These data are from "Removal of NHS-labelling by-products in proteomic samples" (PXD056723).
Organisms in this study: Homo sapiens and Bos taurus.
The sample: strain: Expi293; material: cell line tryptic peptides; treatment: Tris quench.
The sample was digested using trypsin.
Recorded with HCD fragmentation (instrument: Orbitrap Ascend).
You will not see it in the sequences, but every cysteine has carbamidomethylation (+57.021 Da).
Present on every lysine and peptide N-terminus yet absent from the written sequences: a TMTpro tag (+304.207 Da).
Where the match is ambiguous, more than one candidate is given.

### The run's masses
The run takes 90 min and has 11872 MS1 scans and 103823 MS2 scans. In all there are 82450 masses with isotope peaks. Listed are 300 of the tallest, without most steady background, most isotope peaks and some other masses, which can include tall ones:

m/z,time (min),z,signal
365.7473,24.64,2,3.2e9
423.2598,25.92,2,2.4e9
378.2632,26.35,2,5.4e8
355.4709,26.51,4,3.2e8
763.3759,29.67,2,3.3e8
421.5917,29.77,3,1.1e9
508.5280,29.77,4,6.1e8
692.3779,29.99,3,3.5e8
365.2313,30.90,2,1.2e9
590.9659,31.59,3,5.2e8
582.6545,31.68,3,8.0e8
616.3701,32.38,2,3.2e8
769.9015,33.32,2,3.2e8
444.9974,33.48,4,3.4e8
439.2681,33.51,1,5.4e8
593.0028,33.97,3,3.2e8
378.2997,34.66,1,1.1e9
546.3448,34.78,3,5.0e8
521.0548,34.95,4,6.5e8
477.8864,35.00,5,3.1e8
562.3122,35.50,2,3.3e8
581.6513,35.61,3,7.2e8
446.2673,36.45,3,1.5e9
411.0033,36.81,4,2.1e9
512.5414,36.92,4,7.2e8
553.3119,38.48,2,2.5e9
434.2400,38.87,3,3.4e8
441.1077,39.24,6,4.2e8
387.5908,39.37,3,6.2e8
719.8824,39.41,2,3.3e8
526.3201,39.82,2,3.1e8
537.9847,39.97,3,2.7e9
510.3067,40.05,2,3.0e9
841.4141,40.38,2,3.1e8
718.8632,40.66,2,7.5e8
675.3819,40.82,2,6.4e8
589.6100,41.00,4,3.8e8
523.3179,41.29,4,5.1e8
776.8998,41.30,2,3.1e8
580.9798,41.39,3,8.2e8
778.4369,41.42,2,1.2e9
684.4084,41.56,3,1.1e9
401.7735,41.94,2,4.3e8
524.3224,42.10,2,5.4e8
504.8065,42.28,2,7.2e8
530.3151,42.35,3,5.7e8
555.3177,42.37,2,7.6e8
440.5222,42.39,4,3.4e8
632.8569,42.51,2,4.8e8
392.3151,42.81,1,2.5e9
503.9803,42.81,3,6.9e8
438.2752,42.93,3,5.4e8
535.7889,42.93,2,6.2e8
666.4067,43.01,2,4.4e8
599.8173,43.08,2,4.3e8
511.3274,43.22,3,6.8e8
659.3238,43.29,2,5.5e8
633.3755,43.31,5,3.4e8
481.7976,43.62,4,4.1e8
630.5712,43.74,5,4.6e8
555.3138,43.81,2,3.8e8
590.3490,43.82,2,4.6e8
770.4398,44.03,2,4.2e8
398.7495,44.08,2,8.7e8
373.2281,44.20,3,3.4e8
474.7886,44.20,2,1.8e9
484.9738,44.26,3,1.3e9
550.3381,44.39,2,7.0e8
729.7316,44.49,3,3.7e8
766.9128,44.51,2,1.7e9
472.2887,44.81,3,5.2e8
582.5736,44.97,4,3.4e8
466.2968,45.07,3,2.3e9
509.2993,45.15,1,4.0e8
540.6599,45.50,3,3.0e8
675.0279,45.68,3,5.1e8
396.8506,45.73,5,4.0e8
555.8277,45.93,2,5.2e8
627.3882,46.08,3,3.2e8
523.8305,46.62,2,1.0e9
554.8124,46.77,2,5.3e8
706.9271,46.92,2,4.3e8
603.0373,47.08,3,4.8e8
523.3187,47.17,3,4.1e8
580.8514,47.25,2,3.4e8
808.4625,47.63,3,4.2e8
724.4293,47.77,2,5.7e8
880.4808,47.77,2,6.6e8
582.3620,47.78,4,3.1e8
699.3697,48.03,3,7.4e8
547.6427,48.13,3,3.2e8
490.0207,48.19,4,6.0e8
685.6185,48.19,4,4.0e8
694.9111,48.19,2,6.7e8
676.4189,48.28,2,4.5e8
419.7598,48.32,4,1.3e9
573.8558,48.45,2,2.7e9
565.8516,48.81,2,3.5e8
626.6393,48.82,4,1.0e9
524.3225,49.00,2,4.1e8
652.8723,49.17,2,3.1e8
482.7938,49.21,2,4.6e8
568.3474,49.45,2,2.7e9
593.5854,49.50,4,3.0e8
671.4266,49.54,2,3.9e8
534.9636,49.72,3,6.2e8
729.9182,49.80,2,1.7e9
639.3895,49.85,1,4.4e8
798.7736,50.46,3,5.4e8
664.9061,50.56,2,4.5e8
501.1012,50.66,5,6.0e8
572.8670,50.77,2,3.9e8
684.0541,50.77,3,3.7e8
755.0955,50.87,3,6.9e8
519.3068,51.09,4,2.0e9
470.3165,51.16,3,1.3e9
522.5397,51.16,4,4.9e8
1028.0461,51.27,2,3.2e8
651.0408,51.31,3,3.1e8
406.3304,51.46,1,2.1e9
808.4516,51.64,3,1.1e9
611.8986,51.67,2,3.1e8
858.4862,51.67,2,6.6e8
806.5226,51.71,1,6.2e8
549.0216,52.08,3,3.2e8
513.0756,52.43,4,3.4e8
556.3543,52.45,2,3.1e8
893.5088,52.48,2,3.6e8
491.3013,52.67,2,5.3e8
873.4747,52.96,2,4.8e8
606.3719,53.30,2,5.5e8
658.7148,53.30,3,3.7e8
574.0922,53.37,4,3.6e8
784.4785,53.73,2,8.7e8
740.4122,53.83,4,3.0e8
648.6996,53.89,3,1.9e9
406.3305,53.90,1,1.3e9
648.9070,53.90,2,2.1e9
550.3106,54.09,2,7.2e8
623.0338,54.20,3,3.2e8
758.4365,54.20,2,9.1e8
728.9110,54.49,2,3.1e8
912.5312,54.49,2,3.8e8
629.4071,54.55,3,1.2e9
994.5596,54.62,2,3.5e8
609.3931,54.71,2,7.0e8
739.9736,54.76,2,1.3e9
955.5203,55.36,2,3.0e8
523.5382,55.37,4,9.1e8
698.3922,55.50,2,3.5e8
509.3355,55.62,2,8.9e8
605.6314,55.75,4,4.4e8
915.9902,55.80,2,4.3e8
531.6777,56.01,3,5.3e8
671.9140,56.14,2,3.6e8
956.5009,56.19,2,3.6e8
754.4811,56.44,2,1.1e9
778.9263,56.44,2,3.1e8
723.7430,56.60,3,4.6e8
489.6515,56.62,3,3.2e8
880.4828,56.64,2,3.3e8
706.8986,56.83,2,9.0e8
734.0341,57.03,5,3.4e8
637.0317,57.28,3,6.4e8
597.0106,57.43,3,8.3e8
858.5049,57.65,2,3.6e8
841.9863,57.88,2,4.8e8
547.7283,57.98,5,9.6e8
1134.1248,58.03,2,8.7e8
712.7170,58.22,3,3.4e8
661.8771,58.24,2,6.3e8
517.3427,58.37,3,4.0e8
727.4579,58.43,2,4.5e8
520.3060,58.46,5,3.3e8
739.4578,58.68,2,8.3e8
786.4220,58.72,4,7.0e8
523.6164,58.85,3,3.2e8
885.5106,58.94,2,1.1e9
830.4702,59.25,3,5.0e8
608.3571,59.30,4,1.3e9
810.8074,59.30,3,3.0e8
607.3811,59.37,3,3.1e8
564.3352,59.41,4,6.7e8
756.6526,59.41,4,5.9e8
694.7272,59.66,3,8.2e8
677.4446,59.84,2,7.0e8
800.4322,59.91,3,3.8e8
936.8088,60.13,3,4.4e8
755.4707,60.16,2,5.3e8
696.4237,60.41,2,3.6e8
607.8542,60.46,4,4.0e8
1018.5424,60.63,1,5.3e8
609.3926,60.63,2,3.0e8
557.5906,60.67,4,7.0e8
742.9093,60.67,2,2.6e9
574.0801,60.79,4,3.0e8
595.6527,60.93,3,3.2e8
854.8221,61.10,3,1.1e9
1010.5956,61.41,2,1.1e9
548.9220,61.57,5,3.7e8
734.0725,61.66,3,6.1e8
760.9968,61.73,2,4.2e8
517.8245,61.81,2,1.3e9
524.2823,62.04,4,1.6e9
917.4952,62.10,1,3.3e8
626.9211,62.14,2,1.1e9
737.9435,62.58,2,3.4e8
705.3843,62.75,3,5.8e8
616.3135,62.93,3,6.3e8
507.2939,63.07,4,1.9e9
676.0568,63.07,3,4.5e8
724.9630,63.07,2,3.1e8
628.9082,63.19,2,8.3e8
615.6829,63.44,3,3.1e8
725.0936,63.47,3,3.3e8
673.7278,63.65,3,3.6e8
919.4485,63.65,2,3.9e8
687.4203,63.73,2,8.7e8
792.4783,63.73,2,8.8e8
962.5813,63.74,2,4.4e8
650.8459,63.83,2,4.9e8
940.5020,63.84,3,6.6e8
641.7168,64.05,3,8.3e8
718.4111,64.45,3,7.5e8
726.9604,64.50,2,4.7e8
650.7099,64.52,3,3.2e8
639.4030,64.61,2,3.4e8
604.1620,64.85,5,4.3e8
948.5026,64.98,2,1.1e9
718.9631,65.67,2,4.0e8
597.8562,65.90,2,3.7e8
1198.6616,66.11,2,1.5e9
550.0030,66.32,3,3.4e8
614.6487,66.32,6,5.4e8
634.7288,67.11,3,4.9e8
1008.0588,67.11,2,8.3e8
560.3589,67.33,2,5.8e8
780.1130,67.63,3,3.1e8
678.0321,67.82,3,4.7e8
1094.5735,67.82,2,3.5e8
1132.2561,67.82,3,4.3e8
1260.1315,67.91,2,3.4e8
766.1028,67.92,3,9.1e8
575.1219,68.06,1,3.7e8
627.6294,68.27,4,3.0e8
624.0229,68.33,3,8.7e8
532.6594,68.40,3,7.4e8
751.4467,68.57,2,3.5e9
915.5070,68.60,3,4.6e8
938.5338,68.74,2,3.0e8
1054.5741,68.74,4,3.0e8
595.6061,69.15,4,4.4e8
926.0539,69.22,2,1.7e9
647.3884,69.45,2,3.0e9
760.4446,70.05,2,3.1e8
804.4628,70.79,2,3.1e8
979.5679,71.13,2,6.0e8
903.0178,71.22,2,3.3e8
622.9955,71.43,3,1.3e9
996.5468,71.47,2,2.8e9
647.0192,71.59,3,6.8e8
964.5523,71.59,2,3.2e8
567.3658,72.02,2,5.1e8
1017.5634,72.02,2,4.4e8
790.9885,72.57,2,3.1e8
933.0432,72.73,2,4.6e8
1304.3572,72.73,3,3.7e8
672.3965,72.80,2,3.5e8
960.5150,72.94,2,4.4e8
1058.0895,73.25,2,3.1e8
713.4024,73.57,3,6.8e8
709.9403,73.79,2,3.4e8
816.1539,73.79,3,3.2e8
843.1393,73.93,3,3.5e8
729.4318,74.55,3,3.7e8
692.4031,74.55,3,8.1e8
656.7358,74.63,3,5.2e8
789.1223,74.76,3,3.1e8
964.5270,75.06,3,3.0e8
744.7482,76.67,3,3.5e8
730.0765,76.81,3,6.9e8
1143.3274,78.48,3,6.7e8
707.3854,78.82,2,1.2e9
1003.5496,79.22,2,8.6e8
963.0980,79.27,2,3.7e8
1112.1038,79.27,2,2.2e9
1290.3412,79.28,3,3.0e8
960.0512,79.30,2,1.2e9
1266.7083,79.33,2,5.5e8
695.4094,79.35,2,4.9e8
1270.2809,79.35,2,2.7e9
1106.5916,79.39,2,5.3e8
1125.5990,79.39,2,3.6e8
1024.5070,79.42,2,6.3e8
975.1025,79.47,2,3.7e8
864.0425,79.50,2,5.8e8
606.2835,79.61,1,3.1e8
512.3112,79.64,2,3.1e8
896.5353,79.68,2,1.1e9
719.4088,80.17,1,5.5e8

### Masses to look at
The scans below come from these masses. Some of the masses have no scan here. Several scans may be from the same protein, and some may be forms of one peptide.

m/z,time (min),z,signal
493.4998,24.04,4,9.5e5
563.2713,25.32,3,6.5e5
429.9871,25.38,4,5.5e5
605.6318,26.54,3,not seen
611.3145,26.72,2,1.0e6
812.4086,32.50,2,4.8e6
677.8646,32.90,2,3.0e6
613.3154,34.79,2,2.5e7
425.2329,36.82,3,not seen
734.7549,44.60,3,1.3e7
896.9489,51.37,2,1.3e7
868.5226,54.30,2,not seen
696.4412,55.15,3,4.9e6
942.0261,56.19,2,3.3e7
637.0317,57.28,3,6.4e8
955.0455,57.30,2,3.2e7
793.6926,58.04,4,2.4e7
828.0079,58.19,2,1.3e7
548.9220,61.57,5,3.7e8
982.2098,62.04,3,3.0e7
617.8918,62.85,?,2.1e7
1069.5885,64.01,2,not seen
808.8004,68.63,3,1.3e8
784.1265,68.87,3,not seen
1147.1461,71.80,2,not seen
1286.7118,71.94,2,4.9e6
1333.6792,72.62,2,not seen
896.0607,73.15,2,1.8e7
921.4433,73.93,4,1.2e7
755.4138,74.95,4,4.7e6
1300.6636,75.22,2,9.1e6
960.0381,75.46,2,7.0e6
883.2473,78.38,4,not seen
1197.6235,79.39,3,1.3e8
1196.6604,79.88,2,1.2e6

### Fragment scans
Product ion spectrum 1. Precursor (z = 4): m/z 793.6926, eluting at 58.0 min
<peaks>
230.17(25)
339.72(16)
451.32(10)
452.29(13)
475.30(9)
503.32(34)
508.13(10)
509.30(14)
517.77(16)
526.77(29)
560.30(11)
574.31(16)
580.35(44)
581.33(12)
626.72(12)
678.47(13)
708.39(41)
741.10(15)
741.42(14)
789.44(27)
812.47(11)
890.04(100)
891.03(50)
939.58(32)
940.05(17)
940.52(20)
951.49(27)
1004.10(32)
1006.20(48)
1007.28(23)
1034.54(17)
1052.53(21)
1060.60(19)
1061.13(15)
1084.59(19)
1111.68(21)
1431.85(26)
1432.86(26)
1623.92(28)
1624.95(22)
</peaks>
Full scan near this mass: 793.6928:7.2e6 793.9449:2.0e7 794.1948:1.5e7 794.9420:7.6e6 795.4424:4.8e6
Fragment annotation:
678.47 → y3 +KAR
503.32 → y6^2+ +LVD
890.04 → y10^2+
939.58 → y11^2+ +V
626.72 → y11^3+
1004.10 → y12^2+ +E
509.30 → b2 +FG
580.35 → b3 +A
708.39 → b4 +Q
951.49 → b6 +QD
1052.53 → b7 +T
1034.54 → b7-18
789.44 → parent-17^4+
Peptide candidates:
1. FGAQQDTIEVPEKDLVDKAR, probability 99%
Protein: DNA replication licensing factor MCM2 (MCM2, P49736)

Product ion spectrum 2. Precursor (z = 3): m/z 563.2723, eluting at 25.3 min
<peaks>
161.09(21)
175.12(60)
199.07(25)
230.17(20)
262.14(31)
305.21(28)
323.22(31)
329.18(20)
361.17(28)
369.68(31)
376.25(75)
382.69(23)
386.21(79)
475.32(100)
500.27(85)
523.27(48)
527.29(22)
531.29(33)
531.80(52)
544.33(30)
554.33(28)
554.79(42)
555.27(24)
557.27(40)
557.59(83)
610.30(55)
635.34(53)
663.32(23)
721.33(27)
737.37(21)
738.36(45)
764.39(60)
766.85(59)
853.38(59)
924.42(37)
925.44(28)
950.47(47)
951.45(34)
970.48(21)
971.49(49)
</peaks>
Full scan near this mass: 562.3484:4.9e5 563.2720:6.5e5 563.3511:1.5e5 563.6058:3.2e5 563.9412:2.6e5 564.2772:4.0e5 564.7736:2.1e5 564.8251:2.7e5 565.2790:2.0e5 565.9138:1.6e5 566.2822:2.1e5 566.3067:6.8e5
Fragment annotation:
175.12 → y1 +R
329.18 → y3 +GP
386.21 → y4 +G
523.27 → y5 +H
262.14 → y5^2+
610.30 → y6 +S
738.36 → y7 +Q
369.68 → y7^2+
853.38 → y8 +D
924.42 → y9 +A
376.25 → b1 +A
475.32 → b2 +V
635.34 → b3 +C
764.39 → b4 +E
950.47 → b6 +AD
721.33 → y7-17
361.17 → y7-17^2+
557.27 → parent-18^3+
557.59 → parent-17^3+
305.21 → whole tag
Peptide candidates:
1. AVCEADQSHGGPR, probability 99%
Protein: TRAF-type zinc finger domain-containing protein 1 (TRAFD1, O14545)

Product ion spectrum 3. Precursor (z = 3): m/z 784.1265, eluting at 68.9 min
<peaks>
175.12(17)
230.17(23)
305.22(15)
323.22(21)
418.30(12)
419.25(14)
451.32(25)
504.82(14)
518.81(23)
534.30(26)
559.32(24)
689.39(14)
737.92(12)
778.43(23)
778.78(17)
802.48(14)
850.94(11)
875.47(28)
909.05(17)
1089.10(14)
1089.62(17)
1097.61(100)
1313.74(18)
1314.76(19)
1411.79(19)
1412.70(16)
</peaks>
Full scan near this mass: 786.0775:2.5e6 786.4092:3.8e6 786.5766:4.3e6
Fragment annotation: no ion series assigned
Peptide candidates: unassigned

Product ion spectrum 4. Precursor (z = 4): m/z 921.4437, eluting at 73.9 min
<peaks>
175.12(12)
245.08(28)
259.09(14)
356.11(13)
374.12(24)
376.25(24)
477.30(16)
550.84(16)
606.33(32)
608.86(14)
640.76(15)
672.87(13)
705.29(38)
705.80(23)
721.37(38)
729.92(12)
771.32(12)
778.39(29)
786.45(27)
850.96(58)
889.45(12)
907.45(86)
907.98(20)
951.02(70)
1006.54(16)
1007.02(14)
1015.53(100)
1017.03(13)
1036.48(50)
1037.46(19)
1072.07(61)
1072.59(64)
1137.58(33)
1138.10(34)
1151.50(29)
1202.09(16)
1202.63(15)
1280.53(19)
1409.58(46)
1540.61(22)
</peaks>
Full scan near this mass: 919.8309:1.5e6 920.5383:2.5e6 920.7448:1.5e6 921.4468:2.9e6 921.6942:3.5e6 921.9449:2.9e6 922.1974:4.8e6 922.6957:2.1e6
Fragment annotation:
175.12 → y1 +R
550.84 → y7^2+
672.87 → y9^2+ +ED
786.45 → y11^2+ +NL
850.96 → y12^2+ +E
951.02 → y14^2+ +SI
1015.53 → y15^2+ +E
1072.07 → y16^2+ +I
1137.58 → y17^2+ +M
376.25 → b1 +A
477.30 → b2 +T
606.33 → b3 +E
721.37 → b4 +D
778.39 → b5 +G
1036.48 → b7 +EE
1151.50 → b8 +D
1280.53 → b9 +E
1409.58 → b10 +E
1540.61 → b11 +M
1006.54 → y15-18^2+
1007.02 → y15-17^2+
245.08 → int. ED
259.09 → int. EE
356.11 → int. EED-18
374.12 → int. EED
Peptide candidates:
1. ATEDGEEDEEMIESIENLEDLKGHSVR, probability 99%
Protein: DNA replication licensing factor MCM2 (MCM2, P49736)

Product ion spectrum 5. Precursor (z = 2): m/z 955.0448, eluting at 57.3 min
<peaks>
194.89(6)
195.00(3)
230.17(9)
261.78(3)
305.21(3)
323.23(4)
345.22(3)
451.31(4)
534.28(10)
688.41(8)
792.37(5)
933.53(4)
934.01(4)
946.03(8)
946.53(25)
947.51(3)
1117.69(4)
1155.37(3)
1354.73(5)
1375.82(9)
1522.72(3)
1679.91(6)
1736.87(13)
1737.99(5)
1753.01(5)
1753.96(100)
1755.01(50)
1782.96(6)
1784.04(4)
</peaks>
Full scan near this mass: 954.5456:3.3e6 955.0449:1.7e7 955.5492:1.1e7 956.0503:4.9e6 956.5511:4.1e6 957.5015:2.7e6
Fragment annotation:
345.22 → y3 +LGR
1375.82 → y9
534.28 → b2 +ND
792.37 → b4 +EE
946.53 → parent-17^2+
Peptide candidates:
1. NDEELNKLLGR, probability 90%
Protein: Histone H2A type 1-B/E (H2AC4, P04908) (or a close relative)

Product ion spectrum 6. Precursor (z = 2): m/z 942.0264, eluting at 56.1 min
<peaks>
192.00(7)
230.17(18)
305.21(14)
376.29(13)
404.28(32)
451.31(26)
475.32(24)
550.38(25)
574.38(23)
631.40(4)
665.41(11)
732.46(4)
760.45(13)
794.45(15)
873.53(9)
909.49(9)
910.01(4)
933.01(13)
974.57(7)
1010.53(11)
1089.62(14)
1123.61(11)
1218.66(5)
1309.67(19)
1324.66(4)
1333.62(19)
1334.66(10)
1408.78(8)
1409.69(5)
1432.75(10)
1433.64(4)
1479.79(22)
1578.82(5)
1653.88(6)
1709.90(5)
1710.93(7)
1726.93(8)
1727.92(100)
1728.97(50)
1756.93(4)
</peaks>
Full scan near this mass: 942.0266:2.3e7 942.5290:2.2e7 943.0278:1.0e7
Fragment annotation:
451.31 → y1 +K
550.38 → y2 +V
665.41 → y3 +D
794.45 → y4 +E
909.49 → y5 +D
1010.53 → y6 +T
1123.61 → y7 +L
1309.67 → y9 +GE
1479.79 → y11 +AV
404.28 → b1 +V
475.32 → b2 +A
574.38 → b3 +V
631.40 → b4 +G
760.45 → b5 +E
873.53 → b6 +L
974.57 → b7 +T
1089.62 → b8 +D
1218.66 → b9 +E
1432.75 → b11 +DV
376.29 → a1
933.01 → parent-18^2+
Peptide candidates:
1. VAVGELTDEDVK, probability 99%
Protein: DNA replication licensing factor MCM2 (MCM2, P49736)

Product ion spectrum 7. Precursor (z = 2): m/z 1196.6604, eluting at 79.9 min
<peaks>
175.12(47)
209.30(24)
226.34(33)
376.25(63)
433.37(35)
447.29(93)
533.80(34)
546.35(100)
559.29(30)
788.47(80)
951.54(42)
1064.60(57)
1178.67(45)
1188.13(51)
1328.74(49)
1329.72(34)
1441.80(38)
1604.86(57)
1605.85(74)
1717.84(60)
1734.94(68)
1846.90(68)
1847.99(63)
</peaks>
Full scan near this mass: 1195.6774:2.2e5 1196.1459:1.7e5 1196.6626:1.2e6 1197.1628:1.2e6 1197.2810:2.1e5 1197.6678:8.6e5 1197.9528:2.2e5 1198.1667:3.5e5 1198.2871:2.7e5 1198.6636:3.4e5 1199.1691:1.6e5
Fragment annotation:
175.12 → y1 +R
559.29 → y6
1328.74 → y13
1441.80 → y14 +L
1604.86 → y15 +Y
376.25 → b1 +A
447.29 → b2 +A
546.35 → b3 +V
788.47 → b5 +LE
951.54 → b6 +Y
1605.85 → y15 13C
Peptide candidates:
1. AAVLEYLTAEILELAGNAAR, probability 90%
Protein: Histone H2A type 1-B/E (H2AC4, P04908) (or a close relative)

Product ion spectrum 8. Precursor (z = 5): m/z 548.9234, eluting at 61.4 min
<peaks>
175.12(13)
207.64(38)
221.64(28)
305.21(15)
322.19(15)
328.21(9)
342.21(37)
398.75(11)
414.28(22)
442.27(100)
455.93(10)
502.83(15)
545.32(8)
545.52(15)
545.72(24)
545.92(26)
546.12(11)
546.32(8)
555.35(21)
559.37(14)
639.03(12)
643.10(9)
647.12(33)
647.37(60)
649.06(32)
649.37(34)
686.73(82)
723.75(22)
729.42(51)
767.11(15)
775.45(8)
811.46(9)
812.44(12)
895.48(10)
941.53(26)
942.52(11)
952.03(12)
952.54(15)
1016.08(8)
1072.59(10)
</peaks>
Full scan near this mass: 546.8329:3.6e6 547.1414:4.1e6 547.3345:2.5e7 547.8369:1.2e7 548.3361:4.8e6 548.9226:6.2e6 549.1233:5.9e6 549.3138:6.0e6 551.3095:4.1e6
Fragment annotation:
175.12 → y1 +R
502.83 → y6^2+
559.37 → y7^2+ +L
686.73 → y15^3+
729.42 → y16^3+ +Q
767.11 → y17^3+ +L
442.27 → b1 +H
221.64 → b1^2+
555.35 → b2 +L
342.21 → b3^2+ +Q
398.75 → b4^2+ +L
455.93 → b9^3+
812.44 → b11^2+ +EE
414.28 → a1
545.32 → parent-18^5+
545.52 → parent-17^5+
305.21 → whole tag
545.72 → parent-17^5+ 13C
545.92 → parent-17^5+ 13C2
546.12 → parent-17^5+ 13C3
Peptide candidates:
1. HLQLAIRNDEELNKLLGR, probability 90%
Protein: Histone H2A type 1-B/E (H2AC4, P04908) (or a close relative)

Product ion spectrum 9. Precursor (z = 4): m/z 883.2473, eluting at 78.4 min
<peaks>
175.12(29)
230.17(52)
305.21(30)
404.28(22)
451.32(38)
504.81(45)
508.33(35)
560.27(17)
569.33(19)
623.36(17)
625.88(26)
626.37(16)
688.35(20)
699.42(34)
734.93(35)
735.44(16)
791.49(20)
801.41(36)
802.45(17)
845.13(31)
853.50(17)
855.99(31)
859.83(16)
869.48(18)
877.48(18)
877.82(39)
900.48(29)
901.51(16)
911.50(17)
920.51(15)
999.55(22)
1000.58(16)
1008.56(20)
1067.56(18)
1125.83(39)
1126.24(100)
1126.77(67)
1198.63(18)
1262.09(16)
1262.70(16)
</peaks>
Fragment annotation: no ion series assigned
Peptide candidates: not identified

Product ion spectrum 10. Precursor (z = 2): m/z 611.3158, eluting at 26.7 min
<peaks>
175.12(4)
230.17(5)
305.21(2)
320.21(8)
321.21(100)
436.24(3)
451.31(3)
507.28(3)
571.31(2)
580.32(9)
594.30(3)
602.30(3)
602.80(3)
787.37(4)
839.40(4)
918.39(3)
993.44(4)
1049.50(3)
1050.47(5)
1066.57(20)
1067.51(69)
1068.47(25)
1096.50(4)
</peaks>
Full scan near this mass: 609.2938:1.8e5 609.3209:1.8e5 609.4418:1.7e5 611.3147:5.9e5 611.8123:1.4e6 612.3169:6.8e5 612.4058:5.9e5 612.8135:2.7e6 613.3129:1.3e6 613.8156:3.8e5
Fragment annotation:
175.12 → y1 +R
571.31 → y5
507.28 → b2 +SD
594.30 → b3 +S
602.80 → parent-17^2+
305.21 → whole tag
Peptide candidates:
1. SDSGPDLAR, probability 65%
2. none of these, probability 35%
Protein: ESF1 homolog (ESF1, Q9H501), if the peptide is right

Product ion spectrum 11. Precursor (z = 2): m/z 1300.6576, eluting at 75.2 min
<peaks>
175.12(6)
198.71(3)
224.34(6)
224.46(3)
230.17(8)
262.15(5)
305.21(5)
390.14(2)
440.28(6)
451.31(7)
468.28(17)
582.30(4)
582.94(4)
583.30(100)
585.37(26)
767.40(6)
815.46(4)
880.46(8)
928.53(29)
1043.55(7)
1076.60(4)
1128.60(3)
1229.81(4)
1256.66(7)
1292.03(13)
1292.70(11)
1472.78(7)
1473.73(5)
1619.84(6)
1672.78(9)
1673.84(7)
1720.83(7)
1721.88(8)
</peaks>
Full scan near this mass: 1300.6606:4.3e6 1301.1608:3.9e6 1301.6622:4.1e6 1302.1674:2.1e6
Fragment annotation:
175.12 → y1 +R
262.15 → y2 +S
585.37 → y5 +PII
815.46 → y7 +TE
928.53 → y8 +L
1043.55 → y9 +D
1256.66 → y11 +NV
1472.78 → y13 +SE
1619.84 → y14 +F
1720.83 → y15 +T
468.28 → b1 +Y
583.30 → b2 +D
767.40 → b4 +PS
880.46 → b5 +L
1128.60 → b7 +TF
1672.78 → b12
440.28 → a1
Peptide candidates:
1. YDPSLTFSENVDLTEPIISR, probability 99%
Protein: DNA replication licensing factor MCM2 (MCM2, P49736)

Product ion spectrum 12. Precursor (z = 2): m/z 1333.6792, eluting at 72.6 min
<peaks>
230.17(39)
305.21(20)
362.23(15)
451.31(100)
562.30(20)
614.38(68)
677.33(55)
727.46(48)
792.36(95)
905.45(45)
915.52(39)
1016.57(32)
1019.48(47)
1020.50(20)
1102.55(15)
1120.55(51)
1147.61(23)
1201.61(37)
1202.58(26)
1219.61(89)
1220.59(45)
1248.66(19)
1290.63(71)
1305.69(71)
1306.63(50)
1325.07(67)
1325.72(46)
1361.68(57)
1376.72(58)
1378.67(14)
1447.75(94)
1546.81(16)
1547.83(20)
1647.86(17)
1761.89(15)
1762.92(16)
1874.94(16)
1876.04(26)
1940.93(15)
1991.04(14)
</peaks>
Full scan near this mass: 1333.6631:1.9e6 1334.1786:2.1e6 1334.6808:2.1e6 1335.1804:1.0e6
Fragment annotation:
451.31 → y1 +K
614.38 → y2 +Y
727.46 → y3 +L
915.52 → y5 +GM
1016.57 → y6 +T
1147.61 → y7 +M
1248.66 → y8 +T
1305.69 → y9 +G
1376.72 → y10 +A
1447.75 → y11 +A
1546.81 → y12 +V
1647.86 → y13 +T
1761.89 → y14 +N
362.23 → b1 +G
562.30 → b3 +AE
677.33 → b4 +D
792.36 → b5 +D
905.45 → b6 +L
1019.48 → b7 +N
1120.55 → b8 +T
1219.61 → b9 +V
1290.63 → b10 +A
1361.68 → b11 +A
1102.55 → b8-18
1201.61 → b9-18
1202.58 → b9-17
305.21 → whole tag
Peptide candidates:
1. GAEDDLNTVAAGTMTGMLYK, probability 99%
Protein: Mitochondrial import inner membrane translocase subunit Tim23 (TIMM23, O14925) (or a close relative)

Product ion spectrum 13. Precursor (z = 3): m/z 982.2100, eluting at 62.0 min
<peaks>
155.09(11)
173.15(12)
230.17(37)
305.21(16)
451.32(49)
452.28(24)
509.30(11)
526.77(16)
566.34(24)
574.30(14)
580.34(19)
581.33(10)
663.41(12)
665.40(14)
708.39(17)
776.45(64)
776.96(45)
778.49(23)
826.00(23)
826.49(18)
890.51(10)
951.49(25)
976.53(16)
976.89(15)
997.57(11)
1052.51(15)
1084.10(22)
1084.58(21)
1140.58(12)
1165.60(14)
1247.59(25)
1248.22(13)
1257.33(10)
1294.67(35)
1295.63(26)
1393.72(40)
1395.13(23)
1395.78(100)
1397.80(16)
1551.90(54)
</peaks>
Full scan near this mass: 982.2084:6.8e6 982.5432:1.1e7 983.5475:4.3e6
Relative to scan 1, this peptide measures about 227.13 Da lighter. Shared peaks include scan 1's b2, b3, b4, b6 and b7. Moved by the same mass, divided by the ion's charge: that scan's y11^2+ to 826.00 (y9^2+ here).
Fragment annotation:
451.32 → y1 +K
566.34 → y2 +D
665.40 → y3 +V
778.49 → y4 +L
663.41 → y6^2+ +KD
1551.90 → y8 +PE
776.45 → y8^2+
826.00 → y9^2+ +V
890.51 → y10^2+ +E
997.57 → y12^2+ +TI
452.28 → b1 +F
509.30 → b2 +G
580.34 → b3 +A
708.39 → b4 +Q
951.49 → b6 +QD
1052.51 → b7 +T
1165.60 → b8 +I
1294.67 → b9 +E
1393.72 → b10 +V
1084.10 → b14^2+
976.53 → parent-17^3+
305.21 → whole tag
Peptide candidates:
1. FGAQQDTIEVPEKDLVDK, probability 99%
Protein: DNA replication licensing factor MCM2 (MCM2, P49736)

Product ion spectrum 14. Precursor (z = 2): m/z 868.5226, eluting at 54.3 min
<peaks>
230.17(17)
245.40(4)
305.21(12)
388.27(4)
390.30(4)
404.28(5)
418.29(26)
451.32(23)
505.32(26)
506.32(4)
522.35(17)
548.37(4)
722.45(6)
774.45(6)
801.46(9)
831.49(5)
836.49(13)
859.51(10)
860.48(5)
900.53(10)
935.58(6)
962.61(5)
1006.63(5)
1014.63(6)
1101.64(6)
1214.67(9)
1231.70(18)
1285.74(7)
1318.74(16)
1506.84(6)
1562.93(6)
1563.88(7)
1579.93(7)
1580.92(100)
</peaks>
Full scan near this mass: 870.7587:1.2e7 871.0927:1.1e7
Fragment annotation:
451.32 → y1 +K
522.35 → y2 +A
935.58 → y6
1006.63 → y7 +A
1318.74 → y10 +SPQ
418.29 → b1 +L
505.32 → b2 +S
801.46 → b5 +PQA
900.53 → b6 +V
1101.64 → b8 +NS
1285.74 → b10 +IA
390.30 → a1
859.51 → parent-18^2+
305.21 → whole tag
Peptide candidates:
1. LSPQAVNSIAK, probability 99%
Protein: Sorcin (SRI, P30626)

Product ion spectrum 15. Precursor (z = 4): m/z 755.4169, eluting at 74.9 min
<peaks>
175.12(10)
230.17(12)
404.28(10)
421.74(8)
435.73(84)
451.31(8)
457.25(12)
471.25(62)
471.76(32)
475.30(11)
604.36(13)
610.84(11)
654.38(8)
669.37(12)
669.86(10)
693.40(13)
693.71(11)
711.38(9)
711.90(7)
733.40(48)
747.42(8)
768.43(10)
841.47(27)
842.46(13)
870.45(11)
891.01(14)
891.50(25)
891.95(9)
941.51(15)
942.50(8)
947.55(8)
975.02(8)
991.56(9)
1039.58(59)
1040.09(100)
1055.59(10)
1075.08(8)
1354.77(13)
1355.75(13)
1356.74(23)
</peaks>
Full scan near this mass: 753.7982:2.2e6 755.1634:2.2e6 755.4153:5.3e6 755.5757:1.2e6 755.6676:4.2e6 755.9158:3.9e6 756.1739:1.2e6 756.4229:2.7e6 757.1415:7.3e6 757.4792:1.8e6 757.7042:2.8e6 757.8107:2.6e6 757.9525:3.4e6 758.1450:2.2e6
Fragment annotation:
175.12 → y1 +R
475.30 → y6^2+
711.38 → y10^2+
841.47 → y12^2+ +FI
891.01 → y13^2+ +V
947.55 → y14^2+ +I
1039.58 → y16^2+ +PS
693.40 → y16^3+
404.28 → b1 +V
604.36 → b3 +AE
733.40 → b4 +E
870.45 → b5 +H
435.73 → b5^2+
941.51 → b6 +A
471.25 → b6^2+
669.37 → b10^2+
610.84 → b9-18^2+
842.46 → a5
1040.09 → y16^2+ 13C
Peptide candidates:
1. VAEEHAPSIVFIDEIDAIGTKR, probability 90%
Protein: 26S proteasome regulatory subunit 4 (PSMC1, P62191)

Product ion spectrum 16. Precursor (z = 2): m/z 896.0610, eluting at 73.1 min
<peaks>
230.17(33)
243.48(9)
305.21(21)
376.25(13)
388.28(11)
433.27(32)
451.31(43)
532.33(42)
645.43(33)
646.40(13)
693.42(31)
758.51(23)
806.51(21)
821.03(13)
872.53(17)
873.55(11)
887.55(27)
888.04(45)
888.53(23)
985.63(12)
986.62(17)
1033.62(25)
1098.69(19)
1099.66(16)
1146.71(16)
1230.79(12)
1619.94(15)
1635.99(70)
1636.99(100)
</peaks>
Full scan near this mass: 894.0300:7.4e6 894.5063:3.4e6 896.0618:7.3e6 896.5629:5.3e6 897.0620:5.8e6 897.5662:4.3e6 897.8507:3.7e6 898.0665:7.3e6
Fragment annotation:
693.42 → y3 +NQK
806.51 → y4 +I
1033.62 → y6 +NL
1146.71 → y7 +I
433.27 → b1 +Q
532.33 → b2 +V
645.43 → b3 +I
758.51 → b4 +I
985.63 → b6 +NL
887.55 → parent-17^2+
888.04 → parent-17^2+ 13C
Peptide candidates:
1. QVIINLINQK, probability 99%
Protein: Phosphatidylinositol-3-phosphatase SAC1 (SACM1L, Q9NTJ5)

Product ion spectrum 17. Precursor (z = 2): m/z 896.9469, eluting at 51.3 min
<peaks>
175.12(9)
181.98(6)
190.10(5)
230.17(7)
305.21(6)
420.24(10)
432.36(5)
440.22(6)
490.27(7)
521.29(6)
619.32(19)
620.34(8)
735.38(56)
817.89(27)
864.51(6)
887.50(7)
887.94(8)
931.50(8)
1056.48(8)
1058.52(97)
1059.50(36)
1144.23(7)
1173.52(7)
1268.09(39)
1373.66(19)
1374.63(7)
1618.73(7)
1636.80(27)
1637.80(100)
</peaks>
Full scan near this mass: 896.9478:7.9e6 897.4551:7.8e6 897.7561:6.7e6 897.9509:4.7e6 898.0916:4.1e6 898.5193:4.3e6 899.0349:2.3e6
Fragment annotation:
175.12 → y1 +R
490.27 → y4 +MLA
619.32 → y5 +E
1058.52 → y9
1373.66 → y12 +TVD
420.24 → b1 +D
521.29 → b2 +T
735.38 → b4 +VD
931.50 → b6 +PV
887.94 → parent-18^2+
305.21 → whole tag
Peptide candidates:
1. DTVDPVQDEMLAR, probability 99%
Protein: DNA replication licensing factor MCM2 (MCM2, P49736)

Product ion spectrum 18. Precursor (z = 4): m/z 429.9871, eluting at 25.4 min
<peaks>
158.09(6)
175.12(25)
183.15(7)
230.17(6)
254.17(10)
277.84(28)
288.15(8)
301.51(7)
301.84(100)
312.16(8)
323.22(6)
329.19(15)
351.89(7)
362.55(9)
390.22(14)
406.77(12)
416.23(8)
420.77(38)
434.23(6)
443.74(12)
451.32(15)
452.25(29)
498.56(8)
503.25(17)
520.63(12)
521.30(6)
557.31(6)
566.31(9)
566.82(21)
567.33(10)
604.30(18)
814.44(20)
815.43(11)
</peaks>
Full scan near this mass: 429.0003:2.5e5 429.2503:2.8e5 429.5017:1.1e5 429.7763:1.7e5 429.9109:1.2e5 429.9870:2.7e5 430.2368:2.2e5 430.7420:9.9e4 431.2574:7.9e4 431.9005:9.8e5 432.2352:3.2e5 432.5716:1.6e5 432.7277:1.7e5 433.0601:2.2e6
Fragment annotation:
175.12 → y1 +R
329.19 → y3 +PG
416.23 → y4 +S
503.25 → y5 +S
604.30 → y6 +T
814.44 → y8 +PL
452.25 → b5^2+
301.84 → b5^3+
557.31 → b7^2+ +PL
158.09 → y1-17
443.74 → b5-17^2+
Peptide candidates:
1. RRGNDPLTSSPGR, probability 99%
Protein: DNA replication licensing factor MCM2 (MCM2, P49736)

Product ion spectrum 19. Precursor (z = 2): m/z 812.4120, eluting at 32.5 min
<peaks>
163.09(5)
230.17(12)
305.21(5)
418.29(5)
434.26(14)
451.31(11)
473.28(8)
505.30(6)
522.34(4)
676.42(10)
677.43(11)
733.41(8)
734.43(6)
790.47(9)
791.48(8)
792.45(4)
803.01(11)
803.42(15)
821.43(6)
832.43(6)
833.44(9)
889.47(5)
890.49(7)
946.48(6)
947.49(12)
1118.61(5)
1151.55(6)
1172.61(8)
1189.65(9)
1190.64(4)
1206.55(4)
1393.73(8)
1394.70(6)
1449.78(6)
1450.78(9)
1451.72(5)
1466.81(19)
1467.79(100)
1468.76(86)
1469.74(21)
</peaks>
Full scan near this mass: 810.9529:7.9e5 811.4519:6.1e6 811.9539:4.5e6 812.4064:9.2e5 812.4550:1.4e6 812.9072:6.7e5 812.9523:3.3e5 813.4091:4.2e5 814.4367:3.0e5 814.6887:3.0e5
Fragment annotation:
473.28 → y4
418.29 → b1 +L
821.43 → b5
1151.55 → b8 +SQD
803.42 → parent-18^2+
305.21 → whole tag
Peptide candidates:
1. LSNSDSQDIQGR, probability 70%
2. none of these, probability 30%
Protein: TRAF-type zinc finger domain-containing protein 1 (TRAFD1, O14545), if the peptide is right

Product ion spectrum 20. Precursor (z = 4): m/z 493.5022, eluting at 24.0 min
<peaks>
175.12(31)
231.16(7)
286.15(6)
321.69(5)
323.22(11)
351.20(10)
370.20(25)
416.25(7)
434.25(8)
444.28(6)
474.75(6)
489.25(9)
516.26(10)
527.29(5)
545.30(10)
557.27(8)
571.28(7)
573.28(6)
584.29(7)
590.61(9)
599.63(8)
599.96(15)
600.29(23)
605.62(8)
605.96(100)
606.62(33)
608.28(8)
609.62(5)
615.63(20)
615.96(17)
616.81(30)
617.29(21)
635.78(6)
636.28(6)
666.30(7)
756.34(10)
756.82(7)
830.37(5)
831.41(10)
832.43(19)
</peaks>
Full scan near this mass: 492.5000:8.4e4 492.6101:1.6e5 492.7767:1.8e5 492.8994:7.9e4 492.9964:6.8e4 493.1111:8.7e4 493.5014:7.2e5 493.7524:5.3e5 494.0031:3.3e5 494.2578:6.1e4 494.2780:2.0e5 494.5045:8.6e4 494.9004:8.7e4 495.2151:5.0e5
Fragment annotation:
175.12 → y1 +R
545.30 → y4 +EIQ
516.26 → y9^2+
573.28 → y10^2+ +N
231.16 → b1^2+ +R
370.20 → b3^2+ +YD
571.28 → b8^2+
599.63 → b13^3+
286.15 → y2-17
527.29 → y4-18
608.28 → y11-17^2+
489.25 → parent-17^4+
599.96 → b13^3+ 13C
Peptide candidates:
1. RYDSNSGGEREIQR, probability 99%
Protein: 26S proteasome regulatory subunit 4 (PSMC1, P62191)

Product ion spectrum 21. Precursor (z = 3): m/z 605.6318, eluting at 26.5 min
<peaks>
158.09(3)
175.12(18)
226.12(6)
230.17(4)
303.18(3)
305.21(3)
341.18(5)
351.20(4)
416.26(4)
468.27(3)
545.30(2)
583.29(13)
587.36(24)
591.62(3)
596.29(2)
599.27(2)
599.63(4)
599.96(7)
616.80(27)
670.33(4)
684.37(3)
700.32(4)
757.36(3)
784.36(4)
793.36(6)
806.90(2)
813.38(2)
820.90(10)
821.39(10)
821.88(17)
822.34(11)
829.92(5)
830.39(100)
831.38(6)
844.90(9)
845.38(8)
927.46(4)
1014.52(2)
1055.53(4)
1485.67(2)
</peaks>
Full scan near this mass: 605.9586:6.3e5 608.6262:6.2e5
Fragment annotation:
175.12 → y1 +R
303.18 → y2 +Q
416.26 → y3 +I
545.30 → y4 +E
351.20 → y5^2+ +R
616.80 → y11^2+
468.27 → b1 +Y
583.29 → b2 +D
670.33 → b3 +S
784.36 → b4 +N
700.32 → b10^2+
820.90 → b12^2+ +IQ
158.09 → y1-17
684.37 → y5-17
927.46 → y8-17
599.63 → parent-18^3+
599.96 → parent-17^3+
305.21 → whole tag
Peptide candidates:
1. YDSNSGGEREIQR, probability 99%
Protein: 26S proteasome regulatory subunit 4 (PSMC1, P62191)

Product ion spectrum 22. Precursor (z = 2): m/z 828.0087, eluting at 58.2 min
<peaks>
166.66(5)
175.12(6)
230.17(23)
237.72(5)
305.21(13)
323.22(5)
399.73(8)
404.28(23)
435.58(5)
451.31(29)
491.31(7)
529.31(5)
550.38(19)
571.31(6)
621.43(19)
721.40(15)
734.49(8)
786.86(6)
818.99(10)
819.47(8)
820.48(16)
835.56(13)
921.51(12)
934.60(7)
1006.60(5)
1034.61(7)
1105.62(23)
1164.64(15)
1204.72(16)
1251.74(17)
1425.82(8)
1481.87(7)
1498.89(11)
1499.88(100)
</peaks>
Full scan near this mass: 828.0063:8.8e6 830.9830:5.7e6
Fragment annotation:
451.31 → y1 +K
550.38 → y2 +V
621.43 → y3 +A
734.49 → y4 +L
835.56 → y5 +T
934.60 → y6 +V
1251.74 → y9 +STE
404.28 → b1 +V
491.31 → b2 +S
721.40 → b4 +TE
820.48 → b5 +V
921.51 → b6 +T
1034.61 → b7 +L
1105.62 → b8 +A
1204.72 → b9 +V
1006.60 → a7
818.99 → parent-18^2+
305.21 → whole tag
Peptide candidates:
1. VSTEVTLAVK, probability 99%
Protein: Phosphatidylinositol-3-phosphatase SAC1 (SACM1L, Q9NTJ5)

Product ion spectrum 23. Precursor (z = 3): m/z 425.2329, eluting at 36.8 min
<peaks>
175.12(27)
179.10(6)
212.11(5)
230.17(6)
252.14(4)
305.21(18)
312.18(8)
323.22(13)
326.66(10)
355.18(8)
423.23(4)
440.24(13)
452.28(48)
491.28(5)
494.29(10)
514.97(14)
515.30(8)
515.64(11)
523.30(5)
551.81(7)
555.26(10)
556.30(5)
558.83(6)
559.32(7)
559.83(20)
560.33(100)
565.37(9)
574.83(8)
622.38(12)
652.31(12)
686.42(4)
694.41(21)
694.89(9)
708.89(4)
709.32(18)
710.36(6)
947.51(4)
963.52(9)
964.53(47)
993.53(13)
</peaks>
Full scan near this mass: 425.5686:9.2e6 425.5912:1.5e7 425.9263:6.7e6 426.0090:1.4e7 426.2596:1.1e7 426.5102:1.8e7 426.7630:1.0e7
Fragment annotation:
175.12 → y1 +R
312.18 → y2 +H
440.24 → y3 +Q
555.26 → y4 +D
652.31 → y5 +P
326.66 → y5^2+
709.32 → y6 +G
355.18 → y6^2+
452.28 → b1 +F
565.37 → b2 +I
622.38 → b3 +G
212.11 → y3-17^2+
305.21 → whole tag
Peptide candidates:
1. FIGPDQHR, probability 99%
Protein: Small ribosomal subunit protein mS39 (PTCD3, Q96EY7)

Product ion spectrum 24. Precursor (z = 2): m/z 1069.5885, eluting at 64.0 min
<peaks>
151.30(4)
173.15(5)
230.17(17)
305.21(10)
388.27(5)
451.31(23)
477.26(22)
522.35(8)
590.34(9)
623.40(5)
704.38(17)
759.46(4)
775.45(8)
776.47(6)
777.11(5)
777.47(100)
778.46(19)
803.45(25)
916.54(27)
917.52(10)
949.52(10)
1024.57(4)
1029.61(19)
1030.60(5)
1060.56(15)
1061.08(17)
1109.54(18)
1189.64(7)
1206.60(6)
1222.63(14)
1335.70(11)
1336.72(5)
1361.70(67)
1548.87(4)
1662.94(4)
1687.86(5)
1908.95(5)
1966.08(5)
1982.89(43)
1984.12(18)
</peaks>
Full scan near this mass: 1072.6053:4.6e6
Fragment annotation:
451.31 → y1 +K
522.35 → y2 +A
623.40 → y3 +T
777.47 → y5 +PG
949.52 → y7 +GD
1109.54 → y8 +C
1222.63 → y9 +L
1335.70 → y10 +L
477.26 → b2 +GD
590.34 → b3 +I
704.38 → b4 +N
803.45 → b5 +V
916.54 → b6 +L
1029.61 → b7 +L
1189.64 → b8 +C
1361.70 → b10 +GD
1687.86 → b14
759.46 → y5-18
1060.56 → parent-18^2+
1061.08 → parent-17^2+
305.21 → whole tag
Peptide candidates:
1. GDINVLLCGDPGTAK, probability 99%
Protein: DNA replication licensing factor MCM2 (MCM2, P49736)

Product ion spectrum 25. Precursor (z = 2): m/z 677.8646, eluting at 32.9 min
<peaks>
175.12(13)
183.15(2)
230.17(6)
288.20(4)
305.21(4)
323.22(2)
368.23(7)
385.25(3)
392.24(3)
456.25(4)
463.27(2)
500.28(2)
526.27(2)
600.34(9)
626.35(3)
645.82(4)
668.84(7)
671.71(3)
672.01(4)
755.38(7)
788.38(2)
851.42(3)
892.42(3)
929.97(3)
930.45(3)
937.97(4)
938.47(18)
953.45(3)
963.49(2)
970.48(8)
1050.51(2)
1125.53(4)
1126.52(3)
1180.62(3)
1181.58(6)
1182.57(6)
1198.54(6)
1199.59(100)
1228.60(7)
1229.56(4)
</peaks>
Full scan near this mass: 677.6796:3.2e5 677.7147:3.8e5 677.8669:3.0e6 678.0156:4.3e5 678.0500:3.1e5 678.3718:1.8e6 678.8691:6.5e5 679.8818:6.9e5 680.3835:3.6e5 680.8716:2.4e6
Fragment annotation:
175.12 → y1 +R
288.20 → y2 +I
600.34 → y5 +SQP
963.49 → y8 +AYE
626.35 → b3 +SAY
755.38 → b4 +E
970.48 → b6 +SQ
1180.62 → b8 +PI
368.23 → y3-17
953.45 → b6-17
1050.51 → b7-17
Peptide candidates:
1. SAYESQPIR, probability 99%
Protein: Small ribosomal subunit protein mS39 (PTCD3, Q96EY7)

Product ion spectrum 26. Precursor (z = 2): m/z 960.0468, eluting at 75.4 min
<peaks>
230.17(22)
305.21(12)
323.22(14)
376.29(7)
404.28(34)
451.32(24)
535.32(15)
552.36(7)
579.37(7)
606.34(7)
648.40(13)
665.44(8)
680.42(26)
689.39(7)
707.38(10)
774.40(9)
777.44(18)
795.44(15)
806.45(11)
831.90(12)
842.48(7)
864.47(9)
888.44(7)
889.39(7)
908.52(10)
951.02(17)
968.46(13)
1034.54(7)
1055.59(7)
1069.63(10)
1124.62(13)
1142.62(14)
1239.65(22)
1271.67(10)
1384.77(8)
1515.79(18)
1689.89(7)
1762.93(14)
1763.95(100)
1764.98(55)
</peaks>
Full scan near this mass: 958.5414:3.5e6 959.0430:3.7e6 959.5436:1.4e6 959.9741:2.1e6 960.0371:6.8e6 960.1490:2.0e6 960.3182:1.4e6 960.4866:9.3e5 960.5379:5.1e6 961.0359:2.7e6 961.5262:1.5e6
Fragment annotation:
451.32 → y1 +K
579.37 → y2 +Q
680.42 → y3 +T
795.44 → y4 +D
908.52 → y5 +I
1055.59 → y6 +F
1142.62 → y7 +S
1271.67 → y8 +E
1384.77 → y9 +L
1515.79 → y10 +M
404.28 → b1 +V
535.32 → b2 +M
648.40 → b3 +L
777.44 → b4 +E
864.47 → b5 +S
1124.62 → b7 +FI
1239.65 → b8 +D
376.29 → a1
951.02 → parent-18^2+
305.21 → whole tag
Peptide candidates:
1. VMLESFIDTQK, probability 90%
Protein: DNA replication licensing factor MCM2 (MCM2, P49736)

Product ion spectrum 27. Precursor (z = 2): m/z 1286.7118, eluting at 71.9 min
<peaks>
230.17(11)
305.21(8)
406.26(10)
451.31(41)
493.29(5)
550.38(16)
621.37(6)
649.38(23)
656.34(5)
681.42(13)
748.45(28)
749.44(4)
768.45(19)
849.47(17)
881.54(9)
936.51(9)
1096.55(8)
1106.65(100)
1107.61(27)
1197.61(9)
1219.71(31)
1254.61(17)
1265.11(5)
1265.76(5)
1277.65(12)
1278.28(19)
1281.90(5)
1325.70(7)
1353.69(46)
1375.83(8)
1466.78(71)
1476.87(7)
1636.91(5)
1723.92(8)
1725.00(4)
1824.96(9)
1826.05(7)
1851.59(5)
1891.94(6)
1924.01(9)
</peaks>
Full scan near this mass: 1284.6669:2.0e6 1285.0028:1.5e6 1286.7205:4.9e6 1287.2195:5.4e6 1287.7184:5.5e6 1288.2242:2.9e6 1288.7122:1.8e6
Fragment annotation:
451.31 → y1 +K
550.38 → y2 +V
681.42 → y3 +M
768.45 → y4 +S
881.54 → y5 +L
1106.65 → y7 +PQ
1219.71 → y8 +L
1375.83 → y10 +GV
1476.87 → y11 +T
1636.91 → y12 +C
1723.92 → y13 +S
1824.96 → y14 +T
1924.01 → y15 +V
406.26 → b1 +T
493.29 → b2 +S
649.38 → b4 +GV
748.45 → b5 +V
936.51 → b7 +TS
1096.55 → b8 +C
1197.61 → b9 +T
1254.61 → b10 +G
1353.69 → b11 +V
1466.78 → b12 +L
1325.70 → a11
656.34 → int. PQLSMV
305.21 → whole tag
Peptide candidates:
1. TSGVVTSCTGVLPQLSMVK, probability 99%
Protein: DNA replication licensing factor MCM2 (MCM2, P49736)

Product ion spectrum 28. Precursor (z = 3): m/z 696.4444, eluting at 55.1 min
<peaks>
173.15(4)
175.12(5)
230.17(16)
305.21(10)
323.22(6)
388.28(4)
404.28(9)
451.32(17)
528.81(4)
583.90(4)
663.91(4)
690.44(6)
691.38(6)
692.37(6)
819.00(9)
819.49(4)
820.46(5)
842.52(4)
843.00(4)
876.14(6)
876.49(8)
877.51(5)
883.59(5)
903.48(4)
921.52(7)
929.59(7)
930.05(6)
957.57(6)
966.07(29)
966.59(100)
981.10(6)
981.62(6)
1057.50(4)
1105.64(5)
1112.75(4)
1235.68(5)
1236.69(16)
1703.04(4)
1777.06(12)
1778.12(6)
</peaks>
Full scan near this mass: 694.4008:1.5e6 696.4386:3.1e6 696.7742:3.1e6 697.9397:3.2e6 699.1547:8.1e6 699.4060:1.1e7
Relative to scan 22, this peptide measures about 432.31 Da heavier. The peaks in common include scan 22's b1, b5, b6, b8 and y1.
Fragment annotation:
451.32 → y1 +K
583.90 → y5^2+
842.52 → y10^2+
404.28 → b1 +V
820.46 → b5
921.52 → b6 +T
1105.64 → b8 +LA
819.00 → b10^2+ +VK
690.44 → parent-18^3+
305.21 → whole tag
Peptide candidates:
1. VSTEVTLAVKK, probability 99%
Protein: Phosphatidylinositol-3-phosphatase SAC1 (SACM1L, Q9NTJ5)

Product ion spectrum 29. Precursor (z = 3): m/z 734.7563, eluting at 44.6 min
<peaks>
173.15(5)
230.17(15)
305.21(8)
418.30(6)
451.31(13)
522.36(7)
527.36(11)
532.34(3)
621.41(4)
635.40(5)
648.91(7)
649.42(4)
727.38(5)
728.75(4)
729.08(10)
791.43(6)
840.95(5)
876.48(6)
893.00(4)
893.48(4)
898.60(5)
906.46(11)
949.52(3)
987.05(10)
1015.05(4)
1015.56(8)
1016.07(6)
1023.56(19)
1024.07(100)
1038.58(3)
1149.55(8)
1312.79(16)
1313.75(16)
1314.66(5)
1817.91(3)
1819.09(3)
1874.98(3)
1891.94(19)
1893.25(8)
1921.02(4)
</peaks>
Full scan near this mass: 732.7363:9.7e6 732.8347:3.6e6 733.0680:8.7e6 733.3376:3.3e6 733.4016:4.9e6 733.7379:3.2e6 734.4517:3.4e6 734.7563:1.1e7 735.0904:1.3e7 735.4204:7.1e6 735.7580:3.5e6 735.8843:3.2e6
Fragment annotation:
451.31 → y1 +K
522.36 → y2 +A
621.41 → y3 +V
527.36 → y4^2+ +K
648.91 → y6^2+ +QD
893.00 → y10^2+
418.30 → b1 +L
532.34 → b2 +N
791.43 → b4 +QM
906.46 → b5 +D
1149.55 → b7 +QD
840.95 → b9^2+ +KV
876.48 → b10^2+ +A
728.75 → parent-18^3+
729.08 → parent-17^3+
305.21 → whole tag
Peptide candidates:
1. LNQMDQDKVAK, probability 99%
Protein: DNA replication licensing factor MCM2 (MCM2, P49736)

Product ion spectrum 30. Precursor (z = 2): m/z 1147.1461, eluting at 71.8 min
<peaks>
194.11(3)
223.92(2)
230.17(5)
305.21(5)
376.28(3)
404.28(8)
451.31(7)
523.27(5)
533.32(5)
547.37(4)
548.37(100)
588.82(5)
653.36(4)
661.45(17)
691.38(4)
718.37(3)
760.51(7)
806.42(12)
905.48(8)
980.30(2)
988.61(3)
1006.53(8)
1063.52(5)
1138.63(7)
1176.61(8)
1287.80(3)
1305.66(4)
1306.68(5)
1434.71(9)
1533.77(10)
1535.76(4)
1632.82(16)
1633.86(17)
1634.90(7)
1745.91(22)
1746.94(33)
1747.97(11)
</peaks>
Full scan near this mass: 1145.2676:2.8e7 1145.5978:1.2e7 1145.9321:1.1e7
Fragment annotation:
451.31 → y1 +K
548.37 → y2 +P
661.45 → y3 +I
760.51 → y4 +V
988.61 → y6 +EV
1287.80 → y9 +GIE
404.28 → b1 +V
533.32 → b2 +E
691.38 → b4 +GT
806.42 → b5 +D
905.48 → b6 +V
1006.53 → b7 +T
1176.61 → b9 +GI
1305.66 → b10 +E
1434.71 → b11 +E
1533.77 → b12 +V
1632.82 → b13 +V
1745.91 → b14 +I
376.28 → a1
1138.63 → parent-17^2+
Peptide candidates:
1. VEGTDVTGIEEVVIPK, probability 99%
Protein: Small ribosomal subunit protein mS39 (PTCD3, Q96EY7)

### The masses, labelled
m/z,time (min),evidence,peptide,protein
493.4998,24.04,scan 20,RYDSNSGGEREIQR,PSMC1
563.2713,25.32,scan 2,AVCEADQSHGGPR,TRAFD1
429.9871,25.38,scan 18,RRGNDPLTSSPGR,MCM2
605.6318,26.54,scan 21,YDSNSGGEREIQR,PSMC1
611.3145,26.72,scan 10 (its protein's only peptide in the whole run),SDSGPDLAR (uncertain),"ESF1, if the peptide is right (rests on one peptide)"
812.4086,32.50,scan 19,LSNSDSQDIQGR (uncertain),"TRAFD1, if the peptide is right"
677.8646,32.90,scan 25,SAYESQPIR,PTCD3
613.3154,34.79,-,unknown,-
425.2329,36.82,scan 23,FIGPDQHR,PTCD3
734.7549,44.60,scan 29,LNQMDQDKVAK,MCM2
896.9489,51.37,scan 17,DTVDPVQDEMLAR,MCM2
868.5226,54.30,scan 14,LSPQAVNSIAK,SRI
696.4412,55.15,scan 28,VSTEVTLAVKK,SACM1L
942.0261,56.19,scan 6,VAVGELTDEDVK,MCM2
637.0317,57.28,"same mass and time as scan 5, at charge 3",NDEELNKLLGR,H2AC4 (or a close relative)
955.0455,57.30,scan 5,NDEELNKLLGR,H2AC4 (or a close relative)
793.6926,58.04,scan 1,FGAQQDTIEVPEKDLVDKAR,MCM2
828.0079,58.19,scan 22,VSTEVTLAVK,SACM1L
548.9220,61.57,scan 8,HLQLAIRNDEELNKLLGR,H2AC4 (or a close relative)
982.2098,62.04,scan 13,FGAQQDTIEVPEKDLVDK,MCM2
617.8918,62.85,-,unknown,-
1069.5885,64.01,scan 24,GDINVLLCGDPGTAK,MCM2
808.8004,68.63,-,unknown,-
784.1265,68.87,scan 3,unknown,-
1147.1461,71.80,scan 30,VEGTDVTGIEEVVIPK,PTCD3
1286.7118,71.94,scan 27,TSGVVTSCTGVLPQLSMVK,MCM2
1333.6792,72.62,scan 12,GAEDDLNTVAAGTMTGMLYK,TIMM23 (or a close relative)
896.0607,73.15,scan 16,QVIINLINQK,SACM1L
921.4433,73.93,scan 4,ATEDGEEDEEMIESIENLEDLKGHSVR,MCM2
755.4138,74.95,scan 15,VAEEHAPSIVFIDEIDAIGTKR,PSMC1
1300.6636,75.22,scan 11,YDPSLTFSENVDLTEPIISR,MCM2
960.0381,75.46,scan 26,VMLESFIDTQK,MCM2
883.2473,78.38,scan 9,unknown,-
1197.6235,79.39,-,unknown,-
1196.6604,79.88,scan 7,AAVLEYLTAEILELAGNAAR,H2AC4 (or a close relative)

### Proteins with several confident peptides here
- Scans 1, 4, 6, 11, 13, 17, 18, 24, 26, 27 and 29: 11 peptides of DNA replication licensing factor MCM2 (MCM2, P49736). These scans cover residues 18-30, 157-183, 308-326, 451-462, 515-529, 637-656, 665-677, 735-745, 797-807 and 851-870 of its 904 residues.
- Scans 5, 7 and 8: 3 peptides of Histone H2A type 1-B/E (H2AC4, P04908). These scans cover residues 53-72 and 83-100 of its 130 residues. Each could also come from a close relative.
- Scans 15, 20 and 21: 3 peptides of 26S proteasome regulatory subunit 4 (PSMC1, P62191). These scans cover residues 273-307 of its 440 residues.
- Scans 16, 22 and 28: 3 peptides of Phosphatidylinositol-3-phosphatase SAC1 (SACM1L, Q9NTJ5). These scans cover residues 36-46 and 302-311 of its 587 residues.
- Scans 23, 25 and 30: 3 peptides of Small ribosomal subunit protein mS39 (PTCD3, Q96EY7). These scans cover residues 46-61, 447-454 and 557-565 of its 689 residues.